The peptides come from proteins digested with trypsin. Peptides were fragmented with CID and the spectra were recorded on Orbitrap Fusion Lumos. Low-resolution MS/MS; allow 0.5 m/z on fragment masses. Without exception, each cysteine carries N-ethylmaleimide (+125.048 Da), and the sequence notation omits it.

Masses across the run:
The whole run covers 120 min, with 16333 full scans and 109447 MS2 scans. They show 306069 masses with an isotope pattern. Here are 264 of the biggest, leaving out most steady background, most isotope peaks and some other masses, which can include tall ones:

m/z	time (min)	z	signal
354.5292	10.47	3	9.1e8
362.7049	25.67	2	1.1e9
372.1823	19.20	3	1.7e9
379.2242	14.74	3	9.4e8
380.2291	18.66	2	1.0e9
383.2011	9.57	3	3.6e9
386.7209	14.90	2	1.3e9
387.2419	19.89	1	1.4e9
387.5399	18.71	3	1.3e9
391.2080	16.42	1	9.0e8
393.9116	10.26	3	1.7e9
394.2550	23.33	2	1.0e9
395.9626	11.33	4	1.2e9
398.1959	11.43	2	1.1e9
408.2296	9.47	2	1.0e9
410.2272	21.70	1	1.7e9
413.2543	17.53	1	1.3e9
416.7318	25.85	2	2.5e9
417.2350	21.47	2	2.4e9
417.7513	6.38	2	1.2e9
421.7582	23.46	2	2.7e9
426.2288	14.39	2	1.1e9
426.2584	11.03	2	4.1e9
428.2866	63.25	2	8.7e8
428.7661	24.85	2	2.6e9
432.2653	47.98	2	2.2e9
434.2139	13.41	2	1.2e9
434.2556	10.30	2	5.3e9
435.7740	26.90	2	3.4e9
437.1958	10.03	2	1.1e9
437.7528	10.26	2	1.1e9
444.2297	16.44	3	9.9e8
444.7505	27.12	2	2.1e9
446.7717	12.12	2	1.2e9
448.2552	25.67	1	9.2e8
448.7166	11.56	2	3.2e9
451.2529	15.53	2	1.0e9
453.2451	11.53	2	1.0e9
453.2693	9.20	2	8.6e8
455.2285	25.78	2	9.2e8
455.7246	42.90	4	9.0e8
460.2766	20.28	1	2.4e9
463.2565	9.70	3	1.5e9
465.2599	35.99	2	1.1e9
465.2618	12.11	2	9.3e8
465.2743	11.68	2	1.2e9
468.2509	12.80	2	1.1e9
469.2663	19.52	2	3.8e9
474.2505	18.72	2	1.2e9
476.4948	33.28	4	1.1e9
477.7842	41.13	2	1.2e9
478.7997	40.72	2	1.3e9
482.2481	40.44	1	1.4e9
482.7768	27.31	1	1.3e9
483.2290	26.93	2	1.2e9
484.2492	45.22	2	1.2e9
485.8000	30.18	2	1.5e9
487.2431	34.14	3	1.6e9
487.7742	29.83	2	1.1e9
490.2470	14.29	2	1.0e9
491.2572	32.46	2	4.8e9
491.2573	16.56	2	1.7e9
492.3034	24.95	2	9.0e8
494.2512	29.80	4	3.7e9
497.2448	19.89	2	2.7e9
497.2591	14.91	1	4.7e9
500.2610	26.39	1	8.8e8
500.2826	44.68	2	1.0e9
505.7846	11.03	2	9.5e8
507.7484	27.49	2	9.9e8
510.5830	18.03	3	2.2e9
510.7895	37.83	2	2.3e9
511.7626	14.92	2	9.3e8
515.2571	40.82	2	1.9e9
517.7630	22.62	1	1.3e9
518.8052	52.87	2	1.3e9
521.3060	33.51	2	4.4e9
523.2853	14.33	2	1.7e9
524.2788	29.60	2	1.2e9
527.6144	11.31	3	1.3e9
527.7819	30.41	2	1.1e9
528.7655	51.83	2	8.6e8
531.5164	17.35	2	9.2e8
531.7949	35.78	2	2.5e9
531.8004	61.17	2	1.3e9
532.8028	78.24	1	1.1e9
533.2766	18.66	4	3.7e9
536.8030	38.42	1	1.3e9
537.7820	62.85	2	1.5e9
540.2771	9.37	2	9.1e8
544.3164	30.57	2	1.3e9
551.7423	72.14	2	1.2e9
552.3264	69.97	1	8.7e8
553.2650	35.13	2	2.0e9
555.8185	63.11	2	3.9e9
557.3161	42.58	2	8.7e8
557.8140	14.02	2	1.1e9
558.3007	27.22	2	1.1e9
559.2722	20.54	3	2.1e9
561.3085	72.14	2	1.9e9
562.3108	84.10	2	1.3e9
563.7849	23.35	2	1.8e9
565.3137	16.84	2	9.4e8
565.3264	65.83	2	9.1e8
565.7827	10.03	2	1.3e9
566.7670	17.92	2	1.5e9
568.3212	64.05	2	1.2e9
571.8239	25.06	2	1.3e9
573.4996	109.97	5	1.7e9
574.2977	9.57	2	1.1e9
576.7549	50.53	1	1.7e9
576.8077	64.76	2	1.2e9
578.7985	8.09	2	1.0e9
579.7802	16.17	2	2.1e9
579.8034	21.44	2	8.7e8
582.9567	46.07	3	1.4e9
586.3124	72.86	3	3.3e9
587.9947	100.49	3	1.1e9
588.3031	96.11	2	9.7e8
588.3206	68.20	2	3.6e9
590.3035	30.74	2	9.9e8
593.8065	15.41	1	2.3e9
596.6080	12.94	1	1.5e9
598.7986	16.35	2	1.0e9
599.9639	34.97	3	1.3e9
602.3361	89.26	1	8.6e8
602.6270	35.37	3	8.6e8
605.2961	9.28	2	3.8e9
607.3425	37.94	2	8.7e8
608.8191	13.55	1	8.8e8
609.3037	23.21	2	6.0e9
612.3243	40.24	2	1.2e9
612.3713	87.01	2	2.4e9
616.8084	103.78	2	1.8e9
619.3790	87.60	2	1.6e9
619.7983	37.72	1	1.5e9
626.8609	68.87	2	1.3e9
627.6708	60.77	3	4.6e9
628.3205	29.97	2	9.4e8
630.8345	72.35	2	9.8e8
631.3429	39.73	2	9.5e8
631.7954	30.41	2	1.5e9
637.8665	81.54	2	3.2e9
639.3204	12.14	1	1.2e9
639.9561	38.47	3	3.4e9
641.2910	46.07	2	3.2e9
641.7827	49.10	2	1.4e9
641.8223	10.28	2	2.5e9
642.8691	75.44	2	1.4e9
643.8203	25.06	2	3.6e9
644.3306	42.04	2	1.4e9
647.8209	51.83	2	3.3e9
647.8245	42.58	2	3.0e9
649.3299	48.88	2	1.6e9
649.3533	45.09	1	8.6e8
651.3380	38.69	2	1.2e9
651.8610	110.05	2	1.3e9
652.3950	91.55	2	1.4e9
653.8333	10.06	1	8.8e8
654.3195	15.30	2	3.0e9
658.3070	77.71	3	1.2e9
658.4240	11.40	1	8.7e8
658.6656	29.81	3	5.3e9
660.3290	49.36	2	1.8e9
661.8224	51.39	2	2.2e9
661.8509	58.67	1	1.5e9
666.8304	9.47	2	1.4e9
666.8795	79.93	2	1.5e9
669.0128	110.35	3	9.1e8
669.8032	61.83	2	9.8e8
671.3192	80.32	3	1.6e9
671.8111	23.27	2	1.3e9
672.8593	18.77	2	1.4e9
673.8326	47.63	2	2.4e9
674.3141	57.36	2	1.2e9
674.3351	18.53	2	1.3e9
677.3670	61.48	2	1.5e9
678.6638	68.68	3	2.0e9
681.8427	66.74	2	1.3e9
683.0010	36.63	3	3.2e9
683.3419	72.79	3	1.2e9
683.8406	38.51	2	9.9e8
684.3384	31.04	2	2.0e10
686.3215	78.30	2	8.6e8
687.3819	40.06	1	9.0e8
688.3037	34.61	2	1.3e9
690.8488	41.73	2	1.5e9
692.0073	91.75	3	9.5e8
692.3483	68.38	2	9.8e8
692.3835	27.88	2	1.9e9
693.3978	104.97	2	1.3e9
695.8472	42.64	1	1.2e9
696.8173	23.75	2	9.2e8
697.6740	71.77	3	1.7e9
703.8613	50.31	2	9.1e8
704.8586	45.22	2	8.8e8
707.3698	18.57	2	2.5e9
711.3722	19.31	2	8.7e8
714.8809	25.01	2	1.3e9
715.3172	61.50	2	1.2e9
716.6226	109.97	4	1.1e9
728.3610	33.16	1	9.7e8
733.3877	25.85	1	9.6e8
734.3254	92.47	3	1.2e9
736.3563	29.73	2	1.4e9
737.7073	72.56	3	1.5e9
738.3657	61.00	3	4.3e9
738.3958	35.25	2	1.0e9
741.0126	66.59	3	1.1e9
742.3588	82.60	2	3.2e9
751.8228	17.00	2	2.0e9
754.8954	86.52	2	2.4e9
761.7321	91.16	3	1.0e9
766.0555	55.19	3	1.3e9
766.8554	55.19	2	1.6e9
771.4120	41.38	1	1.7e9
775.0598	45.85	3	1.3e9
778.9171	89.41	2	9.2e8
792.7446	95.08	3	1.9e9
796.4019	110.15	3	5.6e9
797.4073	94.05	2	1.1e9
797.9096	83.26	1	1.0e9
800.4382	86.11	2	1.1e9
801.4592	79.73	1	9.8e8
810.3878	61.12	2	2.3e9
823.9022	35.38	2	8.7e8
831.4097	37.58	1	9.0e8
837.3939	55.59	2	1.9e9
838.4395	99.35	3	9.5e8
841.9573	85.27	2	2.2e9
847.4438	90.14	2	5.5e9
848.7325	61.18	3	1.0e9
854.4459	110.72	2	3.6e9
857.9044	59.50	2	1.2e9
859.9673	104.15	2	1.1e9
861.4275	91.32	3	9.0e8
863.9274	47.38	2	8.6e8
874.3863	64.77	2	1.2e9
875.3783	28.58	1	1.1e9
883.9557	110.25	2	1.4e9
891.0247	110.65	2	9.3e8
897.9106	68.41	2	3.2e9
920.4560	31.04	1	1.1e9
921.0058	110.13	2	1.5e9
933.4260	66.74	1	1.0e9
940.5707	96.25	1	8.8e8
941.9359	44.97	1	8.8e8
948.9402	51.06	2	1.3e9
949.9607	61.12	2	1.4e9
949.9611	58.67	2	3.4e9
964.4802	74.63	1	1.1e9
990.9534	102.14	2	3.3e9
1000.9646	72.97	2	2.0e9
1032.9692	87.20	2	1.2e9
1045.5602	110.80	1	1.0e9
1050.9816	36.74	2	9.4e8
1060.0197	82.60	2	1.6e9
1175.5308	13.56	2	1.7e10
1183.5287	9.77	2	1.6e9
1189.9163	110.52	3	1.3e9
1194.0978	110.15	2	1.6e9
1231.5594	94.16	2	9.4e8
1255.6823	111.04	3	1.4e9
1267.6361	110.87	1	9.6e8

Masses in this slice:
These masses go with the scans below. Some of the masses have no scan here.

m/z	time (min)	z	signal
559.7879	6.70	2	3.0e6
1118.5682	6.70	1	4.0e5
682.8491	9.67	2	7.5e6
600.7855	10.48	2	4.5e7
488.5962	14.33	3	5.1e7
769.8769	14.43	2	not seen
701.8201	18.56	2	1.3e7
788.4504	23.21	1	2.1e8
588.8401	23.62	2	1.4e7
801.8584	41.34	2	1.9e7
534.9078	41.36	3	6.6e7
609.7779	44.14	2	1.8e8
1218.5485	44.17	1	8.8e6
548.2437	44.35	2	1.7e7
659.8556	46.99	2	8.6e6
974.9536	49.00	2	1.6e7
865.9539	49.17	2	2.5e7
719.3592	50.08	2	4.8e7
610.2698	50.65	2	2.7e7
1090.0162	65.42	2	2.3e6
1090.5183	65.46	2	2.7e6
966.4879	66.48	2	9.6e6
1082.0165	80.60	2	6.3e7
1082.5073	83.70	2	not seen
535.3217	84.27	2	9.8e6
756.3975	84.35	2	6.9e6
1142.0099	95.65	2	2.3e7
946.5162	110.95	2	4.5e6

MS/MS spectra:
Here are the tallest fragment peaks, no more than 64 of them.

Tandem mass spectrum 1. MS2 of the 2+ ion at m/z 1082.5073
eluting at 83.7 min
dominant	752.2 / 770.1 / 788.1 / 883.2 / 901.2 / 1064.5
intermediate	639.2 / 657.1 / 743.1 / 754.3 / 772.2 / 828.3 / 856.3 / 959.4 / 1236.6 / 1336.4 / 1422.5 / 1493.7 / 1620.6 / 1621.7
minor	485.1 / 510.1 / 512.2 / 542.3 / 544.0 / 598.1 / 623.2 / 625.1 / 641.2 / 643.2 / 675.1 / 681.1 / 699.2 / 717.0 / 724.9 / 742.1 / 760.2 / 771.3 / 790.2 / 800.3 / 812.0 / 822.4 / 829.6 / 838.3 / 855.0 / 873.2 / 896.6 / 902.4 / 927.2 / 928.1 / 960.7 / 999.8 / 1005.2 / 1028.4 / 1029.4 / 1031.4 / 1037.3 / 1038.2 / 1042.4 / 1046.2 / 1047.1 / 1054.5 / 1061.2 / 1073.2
Peaks accounted for: y4-H2O at 485.1, a6 at 643.2, b7 at 742.1, y7 at 828.3, b9 at 928.1, y8 at 959.4, y18^2 at 1047.1, y10 at 1236.6, b12 at 1336.4, y12 at 1422.5, y13 at 1493.7
What it could be:
1) AEIEDLAGQ[Deamidated]YNMPVEQVEK: uncertain, 60%
2) AEIEDLAGQYN[Deamidated]MPVEQVEK: outside chance, 10%
3) something else: outside chance, 30%
Too few site-determining ions to place the modification firmly.

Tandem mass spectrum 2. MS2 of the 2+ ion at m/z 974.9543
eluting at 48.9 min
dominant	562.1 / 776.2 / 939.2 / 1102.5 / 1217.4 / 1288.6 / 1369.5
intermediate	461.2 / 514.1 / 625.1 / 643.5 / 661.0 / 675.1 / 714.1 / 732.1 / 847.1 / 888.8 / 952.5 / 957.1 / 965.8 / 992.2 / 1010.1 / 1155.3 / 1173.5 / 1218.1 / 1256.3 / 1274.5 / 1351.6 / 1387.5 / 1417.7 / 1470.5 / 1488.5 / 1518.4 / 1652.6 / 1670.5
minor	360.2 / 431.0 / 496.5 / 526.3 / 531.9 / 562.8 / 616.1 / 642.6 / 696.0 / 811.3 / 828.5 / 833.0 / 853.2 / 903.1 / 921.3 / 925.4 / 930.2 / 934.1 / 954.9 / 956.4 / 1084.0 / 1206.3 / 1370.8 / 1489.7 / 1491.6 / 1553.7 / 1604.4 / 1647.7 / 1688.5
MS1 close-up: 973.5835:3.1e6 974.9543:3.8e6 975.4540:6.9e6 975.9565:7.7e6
Peaks accounted for: y3 at 360.2, b4 at 431.0, y4 at 461.2, b5-H2O at 514.1, b5 at 531.9, y5 at 562.1, b6 at 661.0, y6 at 675.1, b7-H2O at 714.1, b7 at 732.1, y7 at 776.2, b8 at 847.1, y15^2 at 888.8, y8-H2O at 921.3, y8 at 939.2, precursor-H2O^2 at 965.8, b9-H2O at 992.2, b9 at 1010.1, y9 at 1102.5, b10-H2O at 1155.3, y10 at 1217.4, b11-H2O at 1256.3, b11 at 1274.5, y11 at 1288.6, b12-H2O at 1369.5, b12 at 1387.5, y12 at 1417.7, b13-H2O at 1470.5, b13 at 1488.5, y13 at 1518.4, y14 at 1647.7, b15-H2O at 1670.5, b15 at 1688.5
What it could be:
1) TAEETEADYYTITTVNK: secure, 99%

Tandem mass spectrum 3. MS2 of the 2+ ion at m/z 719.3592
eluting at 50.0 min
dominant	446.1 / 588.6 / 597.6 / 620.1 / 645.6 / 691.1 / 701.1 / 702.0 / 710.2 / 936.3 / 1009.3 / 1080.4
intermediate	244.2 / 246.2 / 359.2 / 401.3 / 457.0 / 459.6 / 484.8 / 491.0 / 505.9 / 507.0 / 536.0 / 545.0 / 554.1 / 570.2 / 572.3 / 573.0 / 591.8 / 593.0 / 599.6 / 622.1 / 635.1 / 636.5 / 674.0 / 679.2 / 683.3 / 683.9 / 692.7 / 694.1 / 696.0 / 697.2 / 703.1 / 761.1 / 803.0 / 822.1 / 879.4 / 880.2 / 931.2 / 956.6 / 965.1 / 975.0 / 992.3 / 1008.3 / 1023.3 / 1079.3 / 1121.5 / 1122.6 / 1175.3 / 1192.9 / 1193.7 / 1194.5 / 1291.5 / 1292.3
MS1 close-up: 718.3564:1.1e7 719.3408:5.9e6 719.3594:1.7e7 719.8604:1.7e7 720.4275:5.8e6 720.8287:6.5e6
Peaks accounted for: b2 at 244.2, y2 at 246.2, y3 at 359.2, y4 at 446.1, y5 at 593.0, y11^2 at 597.6, y12^2 at 691.1, y6 at 694.1, precursor-H2O^2 at 710.2, y8 at 936.3, b9 at 992.3, y9 at 1023.3, b10 at 1079.3, y10 at 1080.4, b11-NH3 at 1175.3, y11 at 1194.5, b12 at 1291.5, b12+i at 1292.3
What it could be:
1) GWNGSNQTFSIVK: secure, 99%

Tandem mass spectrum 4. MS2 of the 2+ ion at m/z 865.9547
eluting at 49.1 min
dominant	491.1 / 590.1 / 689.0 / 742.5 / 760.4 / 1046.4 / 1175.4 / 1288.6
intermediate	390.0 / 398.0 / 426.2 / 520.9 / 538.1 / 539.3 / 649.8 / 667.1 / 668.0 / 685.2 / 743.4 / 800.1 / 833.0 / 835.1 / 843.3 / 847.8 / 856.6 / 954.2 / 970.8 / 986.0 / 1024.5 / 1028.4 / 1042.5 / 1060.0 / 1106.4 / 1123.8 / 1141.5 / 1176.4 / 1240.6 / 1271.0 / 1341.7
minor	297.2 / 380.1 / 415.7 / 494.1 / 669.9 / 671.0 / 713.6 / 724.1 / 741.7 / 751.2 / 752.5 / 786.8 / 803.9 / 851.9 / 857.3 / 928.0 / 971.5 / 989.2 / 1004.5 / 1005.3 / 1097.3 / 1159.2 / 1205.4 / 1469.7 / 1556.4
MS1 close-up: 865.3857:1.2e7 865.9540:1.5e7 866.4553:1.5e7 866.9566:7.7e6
Peaks accounted for: y4 at 390.0, b5-NH3 at 426.2, y5 at 491.1, b6-H2O at 538.1, b6-NH3 at 539.3, y6 at 590.1, b7-H2O at 667.1, b7 at 685.2, y7 at 689.0, b8-H2O at 724.1, b8 at 742.5, b8+i at 743.4, y8 at 760.4, y16^2 at 786.8, y9-H2O at 843.3, y10 at 989.2, b11-H2O at 1024.5, y11-H2O at 1028.4, b11 at 1042.5, y11 at 1046.4, b12 at 1141.5, y12 at 1175.4, y12+i at 1176.4, b13 at 1240.6, y13 at 1288.6, b14 at 1341.7, b16 at 1469.7
What it could be:
1) TGNGLLEGQTAVVTGASR: secure, 99%

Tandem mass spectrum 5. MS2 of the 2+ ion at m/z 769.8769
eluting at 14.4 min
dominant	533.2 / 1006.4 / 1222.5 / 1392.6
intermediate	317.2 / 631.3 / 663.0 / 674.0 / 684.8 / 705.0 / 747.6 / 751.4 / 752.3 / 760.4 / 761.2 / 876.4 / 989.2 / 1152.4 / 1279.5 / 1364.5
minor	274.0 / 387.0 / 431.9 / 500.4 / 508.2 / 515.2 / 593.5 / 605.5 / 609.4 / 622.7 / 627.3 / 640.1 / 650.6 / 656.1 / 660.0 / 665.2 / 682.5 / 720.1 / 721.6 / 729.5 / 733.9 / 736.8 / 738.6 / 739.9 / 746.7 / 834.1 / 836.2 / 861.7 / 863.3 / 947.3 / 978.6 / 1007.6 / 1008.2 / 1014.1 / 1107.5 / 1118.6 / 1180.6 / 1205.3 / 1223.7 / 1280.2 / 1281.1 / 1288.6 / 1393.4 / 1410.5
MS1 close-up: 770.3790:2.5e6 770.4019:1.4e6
Peaks accounted for: y3 at 317.2, b3 at 387.0, y5-H2O at 515.2, y5 at 533.2, y6-NH3 or b12-H2O^2 at 631.3, y9 at 876.4, b9-NH3 at 989.2, b9 at 1006.4, b9+i at 1007.6, b10 at 1107.5, y11 at 1152.4, b11 at 1222.5, b12 at 1279.5, y13-H2O or a13 at 1364.5, b13 at 1392.6
What it could be:
1) RTELYGNGDTDGIK: secure, 99%

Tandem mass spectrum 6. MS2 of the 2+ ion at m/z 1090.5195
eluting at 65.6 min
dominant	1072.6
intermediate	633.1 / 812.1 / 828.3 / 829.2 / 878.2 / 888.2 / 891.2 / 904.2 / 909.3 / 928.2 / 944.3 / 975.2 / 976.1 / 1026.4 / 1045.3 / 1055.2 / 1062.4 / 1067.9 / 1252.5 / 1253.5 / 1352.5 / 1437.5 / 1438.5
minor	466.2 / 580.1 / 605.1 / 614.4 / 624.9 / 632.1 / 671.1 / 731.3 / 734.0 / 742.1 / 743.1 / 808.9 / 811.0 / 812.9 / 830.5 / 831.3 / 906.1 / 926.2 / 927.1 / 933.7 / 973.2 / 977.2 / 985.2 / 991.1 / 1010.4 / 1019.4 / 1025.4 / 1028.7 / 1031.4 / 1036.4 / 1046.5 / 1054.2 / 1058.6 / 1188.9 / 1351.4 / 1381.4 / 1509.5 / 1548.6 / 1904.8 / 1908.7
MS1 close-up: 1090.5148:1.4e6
Peaks accounted for: y5 at 632.1, b6 at 671.1, y6 at 731.3, y14^2 at 812.1, y7 at 828.3, b9-H2O at 909.3, y16^2 at 933.7, y8 at 975.2, y8+i at 976.1, y18^2 at 1055.2, a10 at 1062.4, y10 at 1253.5, b12 at 1352.5, y11 at 1381.4, y12 at 1438.5, y13 at 1509.5, b14 at 1548.6, b17 at 1904.8
What it could be:
1) AEIEDLAGQYN[Deamidated]M[Oxidation]PVEQVEK: probable, 85%
2) something else: outside chance, 15%

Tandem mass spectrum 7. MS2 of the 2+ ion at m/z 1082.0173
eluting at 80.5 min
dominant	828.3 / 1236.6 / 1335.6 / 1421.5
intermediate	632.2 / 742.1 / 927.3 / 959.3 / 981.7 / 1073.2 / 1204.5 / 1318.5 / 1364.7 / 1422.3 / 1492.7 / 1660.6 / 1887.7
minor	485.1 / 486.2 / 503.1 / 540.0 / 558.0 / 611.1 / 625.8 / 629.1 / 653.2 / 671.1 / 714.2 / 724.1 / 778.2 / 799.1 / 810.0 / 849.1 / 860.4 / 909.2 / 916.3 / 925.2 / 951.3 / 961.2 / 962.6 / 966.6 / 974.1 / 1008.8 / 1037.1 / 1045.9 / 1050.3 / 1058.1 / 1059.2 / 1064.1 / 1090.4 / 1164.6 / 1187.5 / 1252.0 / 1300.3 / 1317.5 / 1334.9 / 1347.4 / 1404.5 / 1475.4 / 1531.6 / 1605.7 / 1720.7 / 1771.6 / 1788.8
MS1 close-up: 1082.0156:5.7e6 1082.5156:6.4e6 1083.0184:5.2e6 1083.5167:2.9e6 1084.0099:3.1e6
Against scan 6, the neutral mass is about 17.00 Da lighter. Shared peaks include scan 6's b6, y5 and y7. Moved by the same mass: scan 6's b12 to 1335.6, b14 to 1531.6, b17 to 1887.7, y10 to 1236.6, y11 to 1364.7.
Peaks accounted for: y4-H2O at 485.1, y4-NH3 at 486.2, y4 at 503.1, b5-H2O at 540.0, b5 at 558.0, y5 at 632.2, b6-H2O at 653.2, b6 at 671.1, b7-H2O at 724.1, b7 at 742.1, b8 at 799.1, y7 at 828.3, b9-H2O at 909.2, b9 at 927.3, y8 at 959.3, y17^2 at 981.7, b10 at 1090.4, b11-NH3 at 1187.5, b11 at 1204.5, y10 at 1236.6, b12-H2O at 1317.5, b12-NH3 at 1318.5, b12 at 1335.6, y11-NH3 at 1347.4, y11 at 1364.7, y12 at 1421.5, y13 at 1492.7, b14 at 1531.6, y14 at 1605.7, b15 at 1660.6, y15 at 1720.7, b16-NH3 at 1771.6, b16 at 1788.8, b17 at 1887.7
What it could be:
1) AEIEDLAGQYNMPVEQVEK: secure, 99%

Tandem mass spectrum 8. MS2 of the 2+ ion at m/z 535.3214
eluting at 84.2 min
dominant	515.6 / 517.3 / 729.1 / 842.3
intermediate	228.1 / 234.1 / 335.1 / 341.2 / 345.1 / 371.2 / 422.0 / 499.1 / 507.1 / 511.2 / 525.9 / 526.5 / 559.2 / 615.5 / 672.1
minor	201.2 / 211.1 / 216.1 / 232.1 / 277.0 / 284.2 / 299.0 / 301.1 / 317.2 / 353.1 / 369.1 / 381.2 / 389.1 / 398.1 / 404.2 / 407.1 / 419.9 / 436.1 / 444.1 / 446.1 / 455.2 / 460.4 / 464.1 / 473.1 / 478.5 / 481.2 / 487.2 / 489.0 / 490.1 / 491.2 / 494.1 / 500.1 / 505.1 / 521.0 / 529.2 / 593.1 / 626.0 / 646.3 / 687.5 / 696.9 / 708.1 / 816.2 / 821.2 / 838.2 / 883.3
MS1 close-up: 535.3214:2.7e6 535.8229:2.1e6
Peaks accounted for: b2 at 228.1, y2 at 232.1, b3 at 341.2, y3 at 345.1, b4-NH3 at 381.2, b4 at 398.1, y8^2 at 422.0, y4 at 444.1, b5-NH3 at 494.1, b5 at 511.2, y5 at 559.2, y6 at 672.1, y7 at 729.1, y8 at 842.3
What it could be:
1) INLGLDVLGR: secure, 99%

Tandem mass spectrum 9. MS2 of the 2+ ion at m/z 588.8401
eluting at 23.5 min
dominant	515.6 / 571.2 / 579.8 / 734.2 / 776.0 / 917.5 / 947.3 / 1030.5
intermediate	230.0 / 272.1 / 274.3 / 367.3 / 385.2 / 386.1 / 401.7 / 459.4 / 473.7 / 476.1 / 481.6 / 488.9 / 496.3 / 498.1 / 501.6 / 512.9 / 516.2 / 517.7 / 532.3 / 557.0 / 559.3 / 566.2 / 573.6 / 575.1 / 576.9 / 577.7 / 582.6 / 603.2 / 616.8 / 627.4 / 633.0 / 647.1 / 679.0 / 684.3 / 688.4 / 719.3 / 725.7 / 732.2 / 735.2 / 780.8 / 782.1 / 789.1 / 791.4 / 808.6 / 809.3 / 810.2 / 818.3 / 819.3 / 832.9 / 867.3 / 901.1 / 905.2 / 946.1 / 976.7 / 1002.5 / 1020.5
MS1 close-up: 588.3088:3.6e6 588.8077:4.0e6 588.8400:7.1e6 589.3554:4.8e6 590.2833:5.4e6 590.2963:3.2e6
Peaks accounted for: b4 at 498.1, y5 at 532.3, precursor-H2O^2 at 579.8, b5-H2O at 627.4, b6 at 732.2, y7-NH3 at 791.4, y7 at 808.6, b8 at 917.5, y9 at 1020.5, b9 at 1030.5
What it could be:
1) RVIEFSGQLK: probable, 90%

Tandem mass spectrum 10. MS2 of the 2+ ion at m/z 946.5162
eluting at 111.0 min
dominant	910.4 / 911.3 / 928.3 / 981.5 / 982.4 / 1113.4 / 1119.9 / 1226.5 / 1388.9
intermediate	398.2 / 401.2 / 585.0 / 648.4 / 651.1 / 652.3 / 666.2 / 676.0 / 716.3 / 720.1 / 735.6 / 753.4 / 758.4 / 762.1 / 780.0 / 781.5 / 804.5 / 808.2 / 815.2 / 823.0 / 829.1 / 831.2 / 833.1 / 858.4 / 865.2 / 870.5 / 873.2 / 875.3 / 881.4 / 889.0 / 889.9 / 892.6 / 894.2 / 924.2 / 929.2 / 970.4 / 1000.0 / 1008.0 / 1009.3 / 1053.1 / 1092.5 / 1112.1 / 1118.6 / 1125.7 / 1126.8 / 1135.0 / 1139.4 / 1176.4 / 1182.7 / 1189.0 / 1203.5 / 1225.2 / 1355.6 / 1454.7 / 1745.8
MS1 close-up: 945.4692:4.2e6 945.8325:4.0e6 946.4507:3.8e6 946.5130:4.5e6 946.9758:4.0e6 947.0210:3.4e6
Peaks accounted for: nothing assigned
What it could be: unidentified

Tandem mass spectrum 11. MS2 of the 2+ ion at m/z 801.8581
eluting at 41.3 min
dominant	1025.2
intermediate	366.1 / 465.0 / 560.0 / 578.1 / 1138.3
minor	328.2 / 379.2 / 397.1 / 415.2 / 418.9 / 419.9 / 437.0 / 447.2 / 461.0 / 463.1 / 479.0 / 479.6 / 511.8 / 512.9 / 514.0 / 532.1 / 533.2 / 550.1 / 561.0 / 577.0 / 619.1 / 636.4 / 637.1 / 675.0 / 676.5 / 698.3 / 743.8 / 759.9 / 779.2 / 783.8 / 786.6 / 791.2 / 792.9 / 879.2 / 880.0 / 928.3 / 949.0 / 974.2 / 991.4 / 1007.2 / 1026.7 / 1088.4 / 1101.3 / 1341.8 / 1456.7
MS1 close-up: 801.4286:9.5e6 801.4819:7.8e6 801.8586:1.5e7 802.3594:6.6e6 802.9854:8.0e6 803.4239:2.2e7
Peaks accounted for: b3 at 366.1, a4 at 437.0, b4-H2O at 447.2, b4 at 465.0, y4 at 514.0, a5 at 550.1, b5-H2O at 560.0, b5-H2O+i at 561.0, b5 at 578.1, y12^2 at 676.5, precursor-H2O^2 at 792.9, y8 at 928.3, y9-H2O at 1007.2, y9 at 1025.2, y10 at 1138.3
What it could be:
1) SYDVLPPAMDHDDK: secure, 99%

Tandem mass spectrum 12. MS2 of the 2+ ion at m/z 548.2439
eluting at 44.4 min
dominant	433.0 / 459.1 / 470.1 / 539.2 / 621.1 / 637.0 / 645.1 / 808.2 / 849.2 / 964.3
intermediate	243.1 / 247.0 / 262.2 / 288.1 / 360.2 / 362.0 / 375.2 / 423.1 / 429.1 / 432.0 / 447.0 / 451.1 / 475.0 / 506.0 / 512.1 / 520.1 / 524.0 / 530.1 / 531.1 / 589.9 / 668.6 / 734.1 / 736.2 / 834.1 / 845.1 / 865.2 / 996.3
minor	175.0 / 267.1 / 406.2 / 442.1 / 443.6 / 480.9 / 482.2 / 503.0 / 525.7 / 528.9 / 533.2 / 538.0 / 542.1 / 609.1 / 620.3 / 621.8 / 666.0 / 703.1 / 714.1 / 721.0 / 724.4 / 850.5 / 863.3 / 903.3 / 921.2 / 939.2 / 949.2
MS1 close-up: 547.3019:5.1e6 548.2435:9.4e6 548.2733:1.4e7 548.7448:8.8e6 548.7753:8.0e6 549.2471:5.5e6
Peaks accounted for: y1 at 175.0, b2 at 247.0, y2 at 262.2, b3 at 362.0, y3 at 375.2, b4 at 475.0, y4 at 506.0, precursor-H2O^2 at 539.2, b5 at 589.9, y5 at 621.1, b6-H2O at 703.1, b6 at 721.0, y6 at 734.1, b7 at 834.1, y7 at 849.2, b8-H2O at 903.3, b8 at 921.2, y8 at 964.3
What it could be:
1) MDDIDMLSR: secure, 99%

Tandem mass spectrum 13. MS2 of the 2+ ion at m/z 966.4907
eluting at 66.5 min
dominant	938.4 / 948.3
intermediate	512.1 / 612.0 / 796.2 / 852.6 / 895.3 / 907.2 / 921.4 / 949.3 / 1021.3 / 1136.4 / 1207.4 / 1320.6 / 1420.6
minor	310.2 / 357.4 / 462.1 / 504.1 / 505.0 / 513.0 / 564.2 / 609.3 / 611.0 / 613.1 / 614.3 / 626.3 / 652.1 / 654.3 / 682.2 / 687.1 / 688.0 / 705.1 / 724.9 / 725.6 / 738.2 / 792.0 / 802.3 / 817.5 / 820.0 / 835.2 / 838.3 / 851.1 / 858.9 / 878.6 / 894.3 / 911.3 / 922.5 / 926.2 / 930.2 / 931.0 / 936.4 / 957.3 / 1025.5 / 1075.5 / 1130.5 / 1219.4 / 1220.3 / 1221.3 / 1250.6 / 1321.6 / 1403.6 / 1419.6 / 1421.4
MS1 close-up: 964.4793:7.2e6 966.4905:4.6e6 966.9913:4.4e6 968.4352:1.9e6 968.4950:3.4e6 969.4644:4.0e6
Peaks accounted for: y4 at 512.1, y5 at 611.0, b6 at 612.0, b6+i at 613.1, y6 at 682.2, b8 at 796.2, b9-NH3 at 894.3, y16^2 at 895.3, y8 at 907.2, b9 at 911.3, y9 at 1021.3, b10 at 1025.5, y10 at 1136.4, y11 at 1207.4, b12 at 1250.6, y12 at 1320.6, b14-NH3 at 1403.6, y13 at 1419.6, b14 at 1420.6, b14+i at 1421.4
What it could be:
1) AALEQVIADNPQAVSDYK: secure, 99%

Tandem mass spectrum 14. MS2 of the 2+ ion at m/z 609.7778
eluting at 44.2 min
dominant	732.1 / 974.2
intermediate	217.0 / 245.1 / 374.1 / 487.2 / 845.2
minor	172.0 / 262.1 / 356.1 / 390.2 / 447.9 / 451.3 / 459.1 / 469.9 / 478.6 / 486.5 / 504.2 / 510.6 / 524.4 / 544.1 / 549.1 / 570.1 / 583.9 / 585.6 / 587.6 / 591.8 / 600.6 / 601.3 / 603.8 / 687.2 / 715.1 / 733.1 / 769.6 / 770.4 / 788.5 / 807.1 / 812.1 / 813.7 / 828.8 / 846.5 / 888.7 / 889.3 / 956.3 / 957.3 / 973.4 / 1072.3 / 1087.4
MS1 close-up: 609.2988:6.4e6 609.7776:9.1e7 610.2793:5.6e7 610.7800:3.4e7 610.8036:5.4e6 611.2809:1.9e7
Peaks accounted for: a2 at 217.0, b2 at 245.1, y2 at 262.1, b3 at 374.1, y4 at 390.2, a4 at 459.1, y8-H2O^2 at 478.6, b4 at 487.2, y5 at 504.2, y9^2 at 544.1, precursor-H2O^2 at 600.6, y6 at 732.1, y6+i at 733.1, y7 at 845.2, y8 at 974.2, b9 at 1072.3, y9 at 1087.4
What it could be:
1) MIELCNGADK: secure, 99%

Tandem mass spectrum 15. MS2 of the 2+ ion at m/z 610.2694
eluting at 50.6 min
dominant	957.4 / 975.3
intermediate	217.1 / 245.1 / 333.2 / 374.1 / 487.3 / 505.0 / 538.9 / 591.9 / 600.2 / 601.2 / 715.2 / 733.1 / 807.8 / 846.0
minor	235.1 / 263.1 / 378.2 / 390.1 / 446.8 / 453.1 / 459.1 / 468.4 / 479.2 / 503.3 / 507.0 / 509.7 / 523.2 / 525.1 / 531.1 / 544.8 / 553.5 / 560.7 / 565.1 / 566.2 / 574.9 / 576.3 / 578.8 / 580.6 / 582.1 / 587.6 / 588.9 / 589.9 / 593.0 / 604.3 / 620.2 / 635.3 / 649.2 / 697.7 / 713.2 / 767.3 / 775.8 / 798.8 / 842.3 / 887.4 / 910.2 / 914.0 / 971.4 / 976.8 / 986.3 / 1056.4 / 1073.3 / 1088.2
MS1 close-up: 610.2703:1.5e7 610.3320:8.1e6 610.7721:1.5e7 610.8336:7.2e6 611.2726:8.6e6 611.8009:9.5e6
Relative to scan 14, this peptide measures about 0.98 Da heavier. Recurring here: scan 14's b2, b3, b4 and y4.
Peaks accounted for: a2 at 217.1, b2 at 245.1, y3 at 333.2, b3 at 374.1, y4 at 390.1, a4 at 459.1, b4 at 487.3, y5 at 505.0, precursor-H2O^2 at 601.2, b5 at 715.2, y6 at 733.1, y7 at 846.0, b7 at 887.4, y8 at 975.3, b9-NH3 at 1056.4, b9 at 1073.3
What it could be:
1) MIELCN[Deamidated]GADK: secure, 98%

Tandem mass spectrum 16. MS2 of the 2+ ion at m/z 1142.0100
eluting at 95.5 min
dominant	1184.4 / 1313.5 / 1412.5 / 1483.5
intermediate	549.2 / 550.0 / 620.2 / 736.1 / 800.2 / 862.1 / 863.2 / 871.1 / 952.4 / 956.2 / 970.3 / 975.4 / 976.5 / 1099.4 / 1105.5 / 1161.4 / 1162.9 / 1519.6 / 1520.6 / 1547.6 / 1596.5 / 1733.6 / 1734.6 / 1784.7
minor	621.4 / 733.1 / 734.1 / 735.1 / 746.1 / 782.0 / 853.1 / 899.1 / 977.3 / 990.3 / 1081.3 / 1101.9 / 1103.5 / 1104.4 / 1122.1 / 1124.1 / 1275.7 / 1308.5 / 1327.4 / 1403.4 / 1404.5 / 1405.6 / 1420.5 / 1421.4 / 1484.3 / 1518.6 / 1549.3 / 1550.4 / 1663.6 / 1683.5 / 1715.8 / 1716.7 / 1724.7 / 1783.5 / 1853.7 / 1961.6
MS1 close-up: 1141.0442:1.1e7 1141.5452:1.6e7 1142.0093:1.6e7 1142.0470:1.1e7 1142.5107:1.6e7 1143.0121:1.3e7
Peaks accounted for: y5 at 736.1, b7 at 800.2, b8-H2O at 853.1, y13^2 at 863.2, b8 at 871.1, b9-H2O at 952.4, y7 at 956.2, b9 at 970.3, b10-H2O at 1081.3, b10 at 1099.4, y8 at 1184.4, y9 at 1313.5, b11 at 1327.4, y10 at 1412.5, y11 at 1483.5, a13 at 1519.6, b13 at 1547.6, y12 at 1596.5, y13 at 1724.7, b14 at 1733.6, b14+i at 1734.6, y14 at 1853.7, b16 at 1961.6
What it could be:
1) AQTEEQLAVECGYWNNFR: secure, 99%

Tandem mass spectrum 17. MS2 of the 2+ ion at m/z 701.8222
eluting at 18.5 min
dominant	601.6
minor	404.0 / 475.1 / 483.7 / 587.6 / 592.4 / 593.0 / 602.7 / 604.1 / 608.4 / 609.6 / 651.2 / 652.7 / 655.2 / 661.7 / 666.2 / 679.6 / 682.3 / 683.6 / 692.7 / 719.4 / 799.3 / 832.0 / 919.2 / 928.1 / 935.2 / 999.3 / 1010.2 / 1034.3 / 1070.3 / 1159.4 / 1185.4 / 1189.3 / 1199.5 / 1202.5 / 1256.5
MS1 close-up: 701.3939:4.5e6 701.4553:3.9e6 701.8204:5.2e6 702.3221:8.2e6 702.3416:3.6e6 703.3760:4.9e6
Peaks accounted for: y12^2 at 601.6, y13^2 at 666.2, precursor-H2O^2 at 692.7, y12 at 1202.5
What it could be:
1) AEPDASEVEAAEGK: secure, 98%

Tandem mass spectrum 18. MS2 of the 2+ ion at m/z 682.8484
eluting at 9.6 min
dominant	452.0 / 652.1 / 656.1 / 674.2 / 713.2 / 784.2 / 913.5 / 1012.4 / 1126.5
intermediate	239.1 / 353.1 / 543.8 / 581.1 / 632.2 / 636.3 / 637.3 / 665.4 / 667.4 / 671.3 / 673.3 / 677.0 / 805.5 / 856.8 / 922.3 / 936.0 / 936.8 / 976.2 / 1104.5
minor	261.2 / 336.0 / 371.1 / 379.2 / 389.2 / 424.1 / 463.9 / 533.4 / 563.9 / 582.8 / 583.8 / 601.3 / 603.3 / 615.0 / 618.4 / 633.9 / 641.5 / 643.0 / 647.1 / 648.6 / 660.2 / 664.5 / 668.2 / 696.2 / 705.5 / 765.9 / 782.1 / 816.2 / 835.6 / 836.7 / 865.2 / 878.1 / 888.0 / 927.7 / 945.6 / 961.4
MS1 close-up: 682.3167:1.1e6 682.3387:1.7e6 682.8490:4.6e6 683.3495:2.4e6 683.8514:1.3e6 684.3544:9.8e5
Peaks accounted for: b2 at 239.1, y2 at 261.2, b3-NH3 at 336.0, b3 at 353.1, y3-H2O at 371.1, y3 at 389.2, a4 at 424.1, b4 at 452.0, b5 at 581.1, y11^2 at 632.2, b6 at 652.1, precursor-H2O^2 at 674.2, y6-NH3 at 696.2, y6 at 713.2, y7 at 784.2, y8 at 913.5, b9 at 976.2, y9 at 1012.4, b10 at 1104.5, y10 at 1126.5
What it could be:
1) THNVEAPNLQNK: secure, 99%

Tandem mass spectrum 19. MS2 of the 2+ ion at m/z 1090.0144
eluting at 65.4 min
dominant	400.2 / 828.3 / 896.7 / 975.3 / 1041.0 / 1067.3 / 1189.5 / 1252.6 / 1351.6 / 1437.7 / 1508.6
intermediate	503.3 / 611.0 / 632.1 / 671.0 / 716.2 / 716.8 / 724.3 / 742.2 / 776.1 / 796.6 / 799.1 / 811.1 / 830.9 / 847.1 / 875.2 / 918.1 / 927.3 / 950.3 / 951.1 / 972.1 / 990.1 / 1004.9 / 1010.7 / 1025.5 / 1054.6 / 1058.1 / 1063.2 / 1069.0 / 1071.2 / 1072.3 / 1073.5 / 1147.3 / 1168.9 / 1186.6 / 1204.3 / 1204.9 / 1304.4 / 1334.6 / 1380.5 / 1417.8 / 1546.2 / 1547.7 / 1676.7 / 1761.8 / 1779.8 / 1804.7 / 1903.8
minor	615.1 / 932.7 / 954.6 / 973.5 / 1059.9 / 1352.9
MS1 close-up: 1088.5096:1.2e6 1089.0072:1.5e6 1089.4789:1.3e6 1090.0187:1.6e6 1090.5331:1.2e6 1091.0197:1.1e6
Relative to scan 6, the neutral mass is about 1.01 Da lighter. Recurring here: scan 6's b6, y5, y7 and y8.
Peaks accounted for: y4 at 503.3, y5-NH3 at 615.1, y5 at 632.1, b6 at 671.0, b7-H2O at 724.3, b7 at 742.2, b8 at 799.1, y7 at 828.3, b9 at 927.3, y8 at 975.3, y17^2 at 990.1, y18^2 at 1054.6, b10-H2O or y9-NH3 at 1072.3, b11 at 1204.3, y10 at 1252.6, b12 at 1351.6, y11 at 1380.5, y12 at 1437.7, y13 at 1508.6, b14 at 1547.7, b15 at 1676.7, b16 at 1804.7, b17 at 1903.8
What it could be:
1) AEIEDLAGQYNM[Oxidation]PVEQVEK: secure, 99%

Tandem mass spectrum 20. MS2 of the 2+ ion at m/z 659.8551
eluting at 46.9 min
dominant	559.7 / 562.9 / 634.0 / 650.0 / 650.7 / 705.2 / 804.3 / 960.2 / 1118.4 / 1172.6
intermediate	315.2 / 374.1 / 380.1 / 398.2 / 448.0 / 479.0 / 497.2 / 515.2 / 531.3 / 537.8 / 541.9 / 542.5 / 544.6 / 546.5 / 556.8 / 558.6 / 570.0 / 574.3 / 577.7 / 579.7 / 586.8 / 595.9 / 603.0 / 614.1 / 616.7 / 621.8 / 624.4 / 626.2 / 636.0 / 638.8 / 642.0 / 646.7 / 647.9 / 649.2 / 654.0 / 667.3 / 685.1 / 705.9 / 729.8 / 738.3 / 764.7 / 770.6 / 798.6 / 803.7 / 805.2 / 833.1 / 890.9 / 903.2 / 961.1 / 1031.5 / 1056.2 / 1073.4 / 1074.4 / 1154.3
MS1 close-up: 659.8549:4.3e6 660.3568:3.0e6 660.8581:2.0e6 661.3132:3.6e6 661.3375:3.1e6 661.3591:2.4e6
Peaks accounted for: b5-H2O at 398.2, y4 at 448.0, b6-H2O at 497.2, b6 at 515.2, y12^2 at 559.7, y5 at 562.9, b7 at 614.1, y6 at 634.0, precursor-H2O^2 at 650.7, b8-H2O at 667.3, b8 at 685.1, y7 at 705.2, b9-H2O at 738.3, y8 at 804.3, y8+i at 805.2, y9 at 903.2, y10 at 960.2, y10+i at 961.1, y11 at 1031.5, b12 at 1073.4, b12+i at 1074.4, y12 at 1118.4, b13-H2O at 1154.3, b13 at 1172.6
What it could be:
1) TVSAGVVAADAMVK: secure, 99%

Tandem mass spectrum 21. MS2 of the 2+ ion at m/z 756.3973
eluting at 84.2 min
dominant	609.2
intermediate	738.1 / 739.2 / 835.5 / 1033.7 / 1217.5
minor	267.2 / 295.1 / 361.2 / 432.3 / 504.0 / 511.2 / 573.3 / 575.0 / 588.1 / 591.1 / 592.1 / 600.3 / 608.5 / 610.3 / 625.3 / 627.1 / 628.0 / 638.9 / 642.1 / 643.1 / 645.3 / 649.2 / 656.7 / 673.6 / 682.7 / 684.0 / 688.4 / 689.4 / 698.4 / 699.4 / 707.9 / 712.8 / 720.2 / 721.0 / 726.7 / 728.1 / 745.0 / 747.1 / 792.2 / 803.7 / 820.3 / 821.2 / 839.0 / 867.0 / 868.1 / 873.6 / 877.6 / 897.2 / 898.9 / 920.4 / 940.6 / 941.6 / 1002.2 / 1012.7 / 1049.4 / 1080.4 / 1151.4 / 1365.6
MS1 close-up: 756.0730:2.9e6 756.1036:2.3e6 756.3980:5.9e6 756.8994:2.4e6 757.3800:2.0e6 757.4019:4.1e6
Peaks accounted for: y3 at 361.2, y4 at 432.3, y6 at 588.1, b5 at 592.1, y12^2 at 609.2, y7 at 645.3, b6 at 720.2, b6+i at 721.0, y8 at 792.2, y9 at 920.4, y10 at 1049.4, b10 at 1080.4, b11 at 1151.4, y12 at 1217.5, b13 at 1365.6
What it could be:
1) FFPAEQFGGVATIK: secure, 99%

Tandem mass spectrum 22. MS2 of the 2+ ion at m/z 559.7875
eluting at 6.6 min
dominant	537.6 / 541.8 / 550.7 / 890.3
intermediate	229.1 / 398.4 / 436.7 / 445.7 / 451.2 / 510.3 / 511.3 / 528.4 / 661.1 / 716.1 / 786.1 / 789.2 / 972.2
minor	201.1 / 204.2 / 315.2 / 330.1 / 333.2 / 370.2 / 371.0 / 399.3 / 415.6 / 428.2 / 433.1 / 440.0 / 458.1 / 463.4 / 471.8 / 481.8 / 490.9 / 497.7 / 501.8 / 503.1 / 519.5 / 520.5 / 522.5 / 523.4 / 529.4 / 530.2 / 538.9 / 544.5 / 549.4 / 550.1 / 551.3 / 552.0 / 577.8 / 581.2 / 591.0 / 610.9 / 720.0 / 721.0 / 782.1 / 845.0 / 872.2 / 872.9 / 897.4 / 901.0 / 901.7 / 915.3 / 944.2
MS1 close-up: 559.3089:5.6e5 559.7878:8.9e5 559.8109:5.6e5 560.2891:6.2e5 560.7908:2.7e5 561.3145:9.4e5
Peaks accounted for: b2 at 229.1, b3 at 330.1, y3 at 333.2, y9-H2O^2 at 436.7, b4-H2O at 440.0, y9^2 at 445.7, b4 at 458.1, y5 at 503.1, y10^2 at 510.3, precursor-H2O^2 at 550.7, y7 at 661.1, b8 at 786.1, y8 at 789.2, y9 at 890.3, b9-H2O at 897.4, b9 at 915.3, b10 at 972.2
What it could be:
1) VETQTGGIEGK: secure, 99%

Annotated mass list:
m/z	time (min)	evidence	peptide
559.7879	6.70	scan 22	VETQTGGIEGK
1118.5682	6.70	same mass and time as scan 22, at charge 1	VETQTGGIEGK
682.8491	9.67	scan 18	THNVEAPNLQNK
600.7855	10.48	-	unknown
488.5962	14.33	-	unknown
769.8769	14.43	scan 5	RTELYGNGDTDGIK
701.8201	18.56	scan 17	AEPDASEVEAAEGK
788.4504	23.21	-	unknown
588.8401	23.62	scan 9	RVIEFSGQLK
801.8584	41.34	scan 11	SYDVLPPAMDHDDK
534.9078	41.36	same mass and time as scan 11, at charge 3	SYDVLPPAMDHDDK
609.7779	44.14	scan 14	MIELCNGADK
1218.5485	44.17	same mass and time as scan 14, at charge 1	MIELCNGADK
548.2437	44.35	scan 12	MDDIDMLSR
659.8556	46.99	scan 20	TVSAGVVAADAMVK
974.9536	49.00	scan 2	TAEETEADYYTITTVNK
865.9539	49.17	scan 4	TGNGLLEGQTAVVTGASR
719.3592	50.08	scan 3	GWNGSNQTFSIVK
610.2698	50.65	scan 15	MIELCN[Deamidated]GADK
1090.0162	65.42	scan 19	AEIEDLAGQYNM[Oxidation]PVEQVEK
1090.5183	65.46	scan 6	AEIEDLAGQYN[Deamidated]M[Oxidation]PVEQVEK
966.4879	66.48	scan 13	AALEQVIADNPQAVSDYK
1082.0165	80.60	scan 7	AEIEDLAGQYNMPVEQVEK
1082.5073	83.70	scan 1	AEIEDLAGQ[Deamidated]YNMPVEQVEK (uncertain)
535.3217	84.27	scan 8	INLGLDVLGR
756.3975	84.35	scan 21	FFPAEQFGGVATIK
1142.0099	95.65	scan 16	AQTEEQLAVECGYWNNFR
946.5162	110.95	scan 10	unknown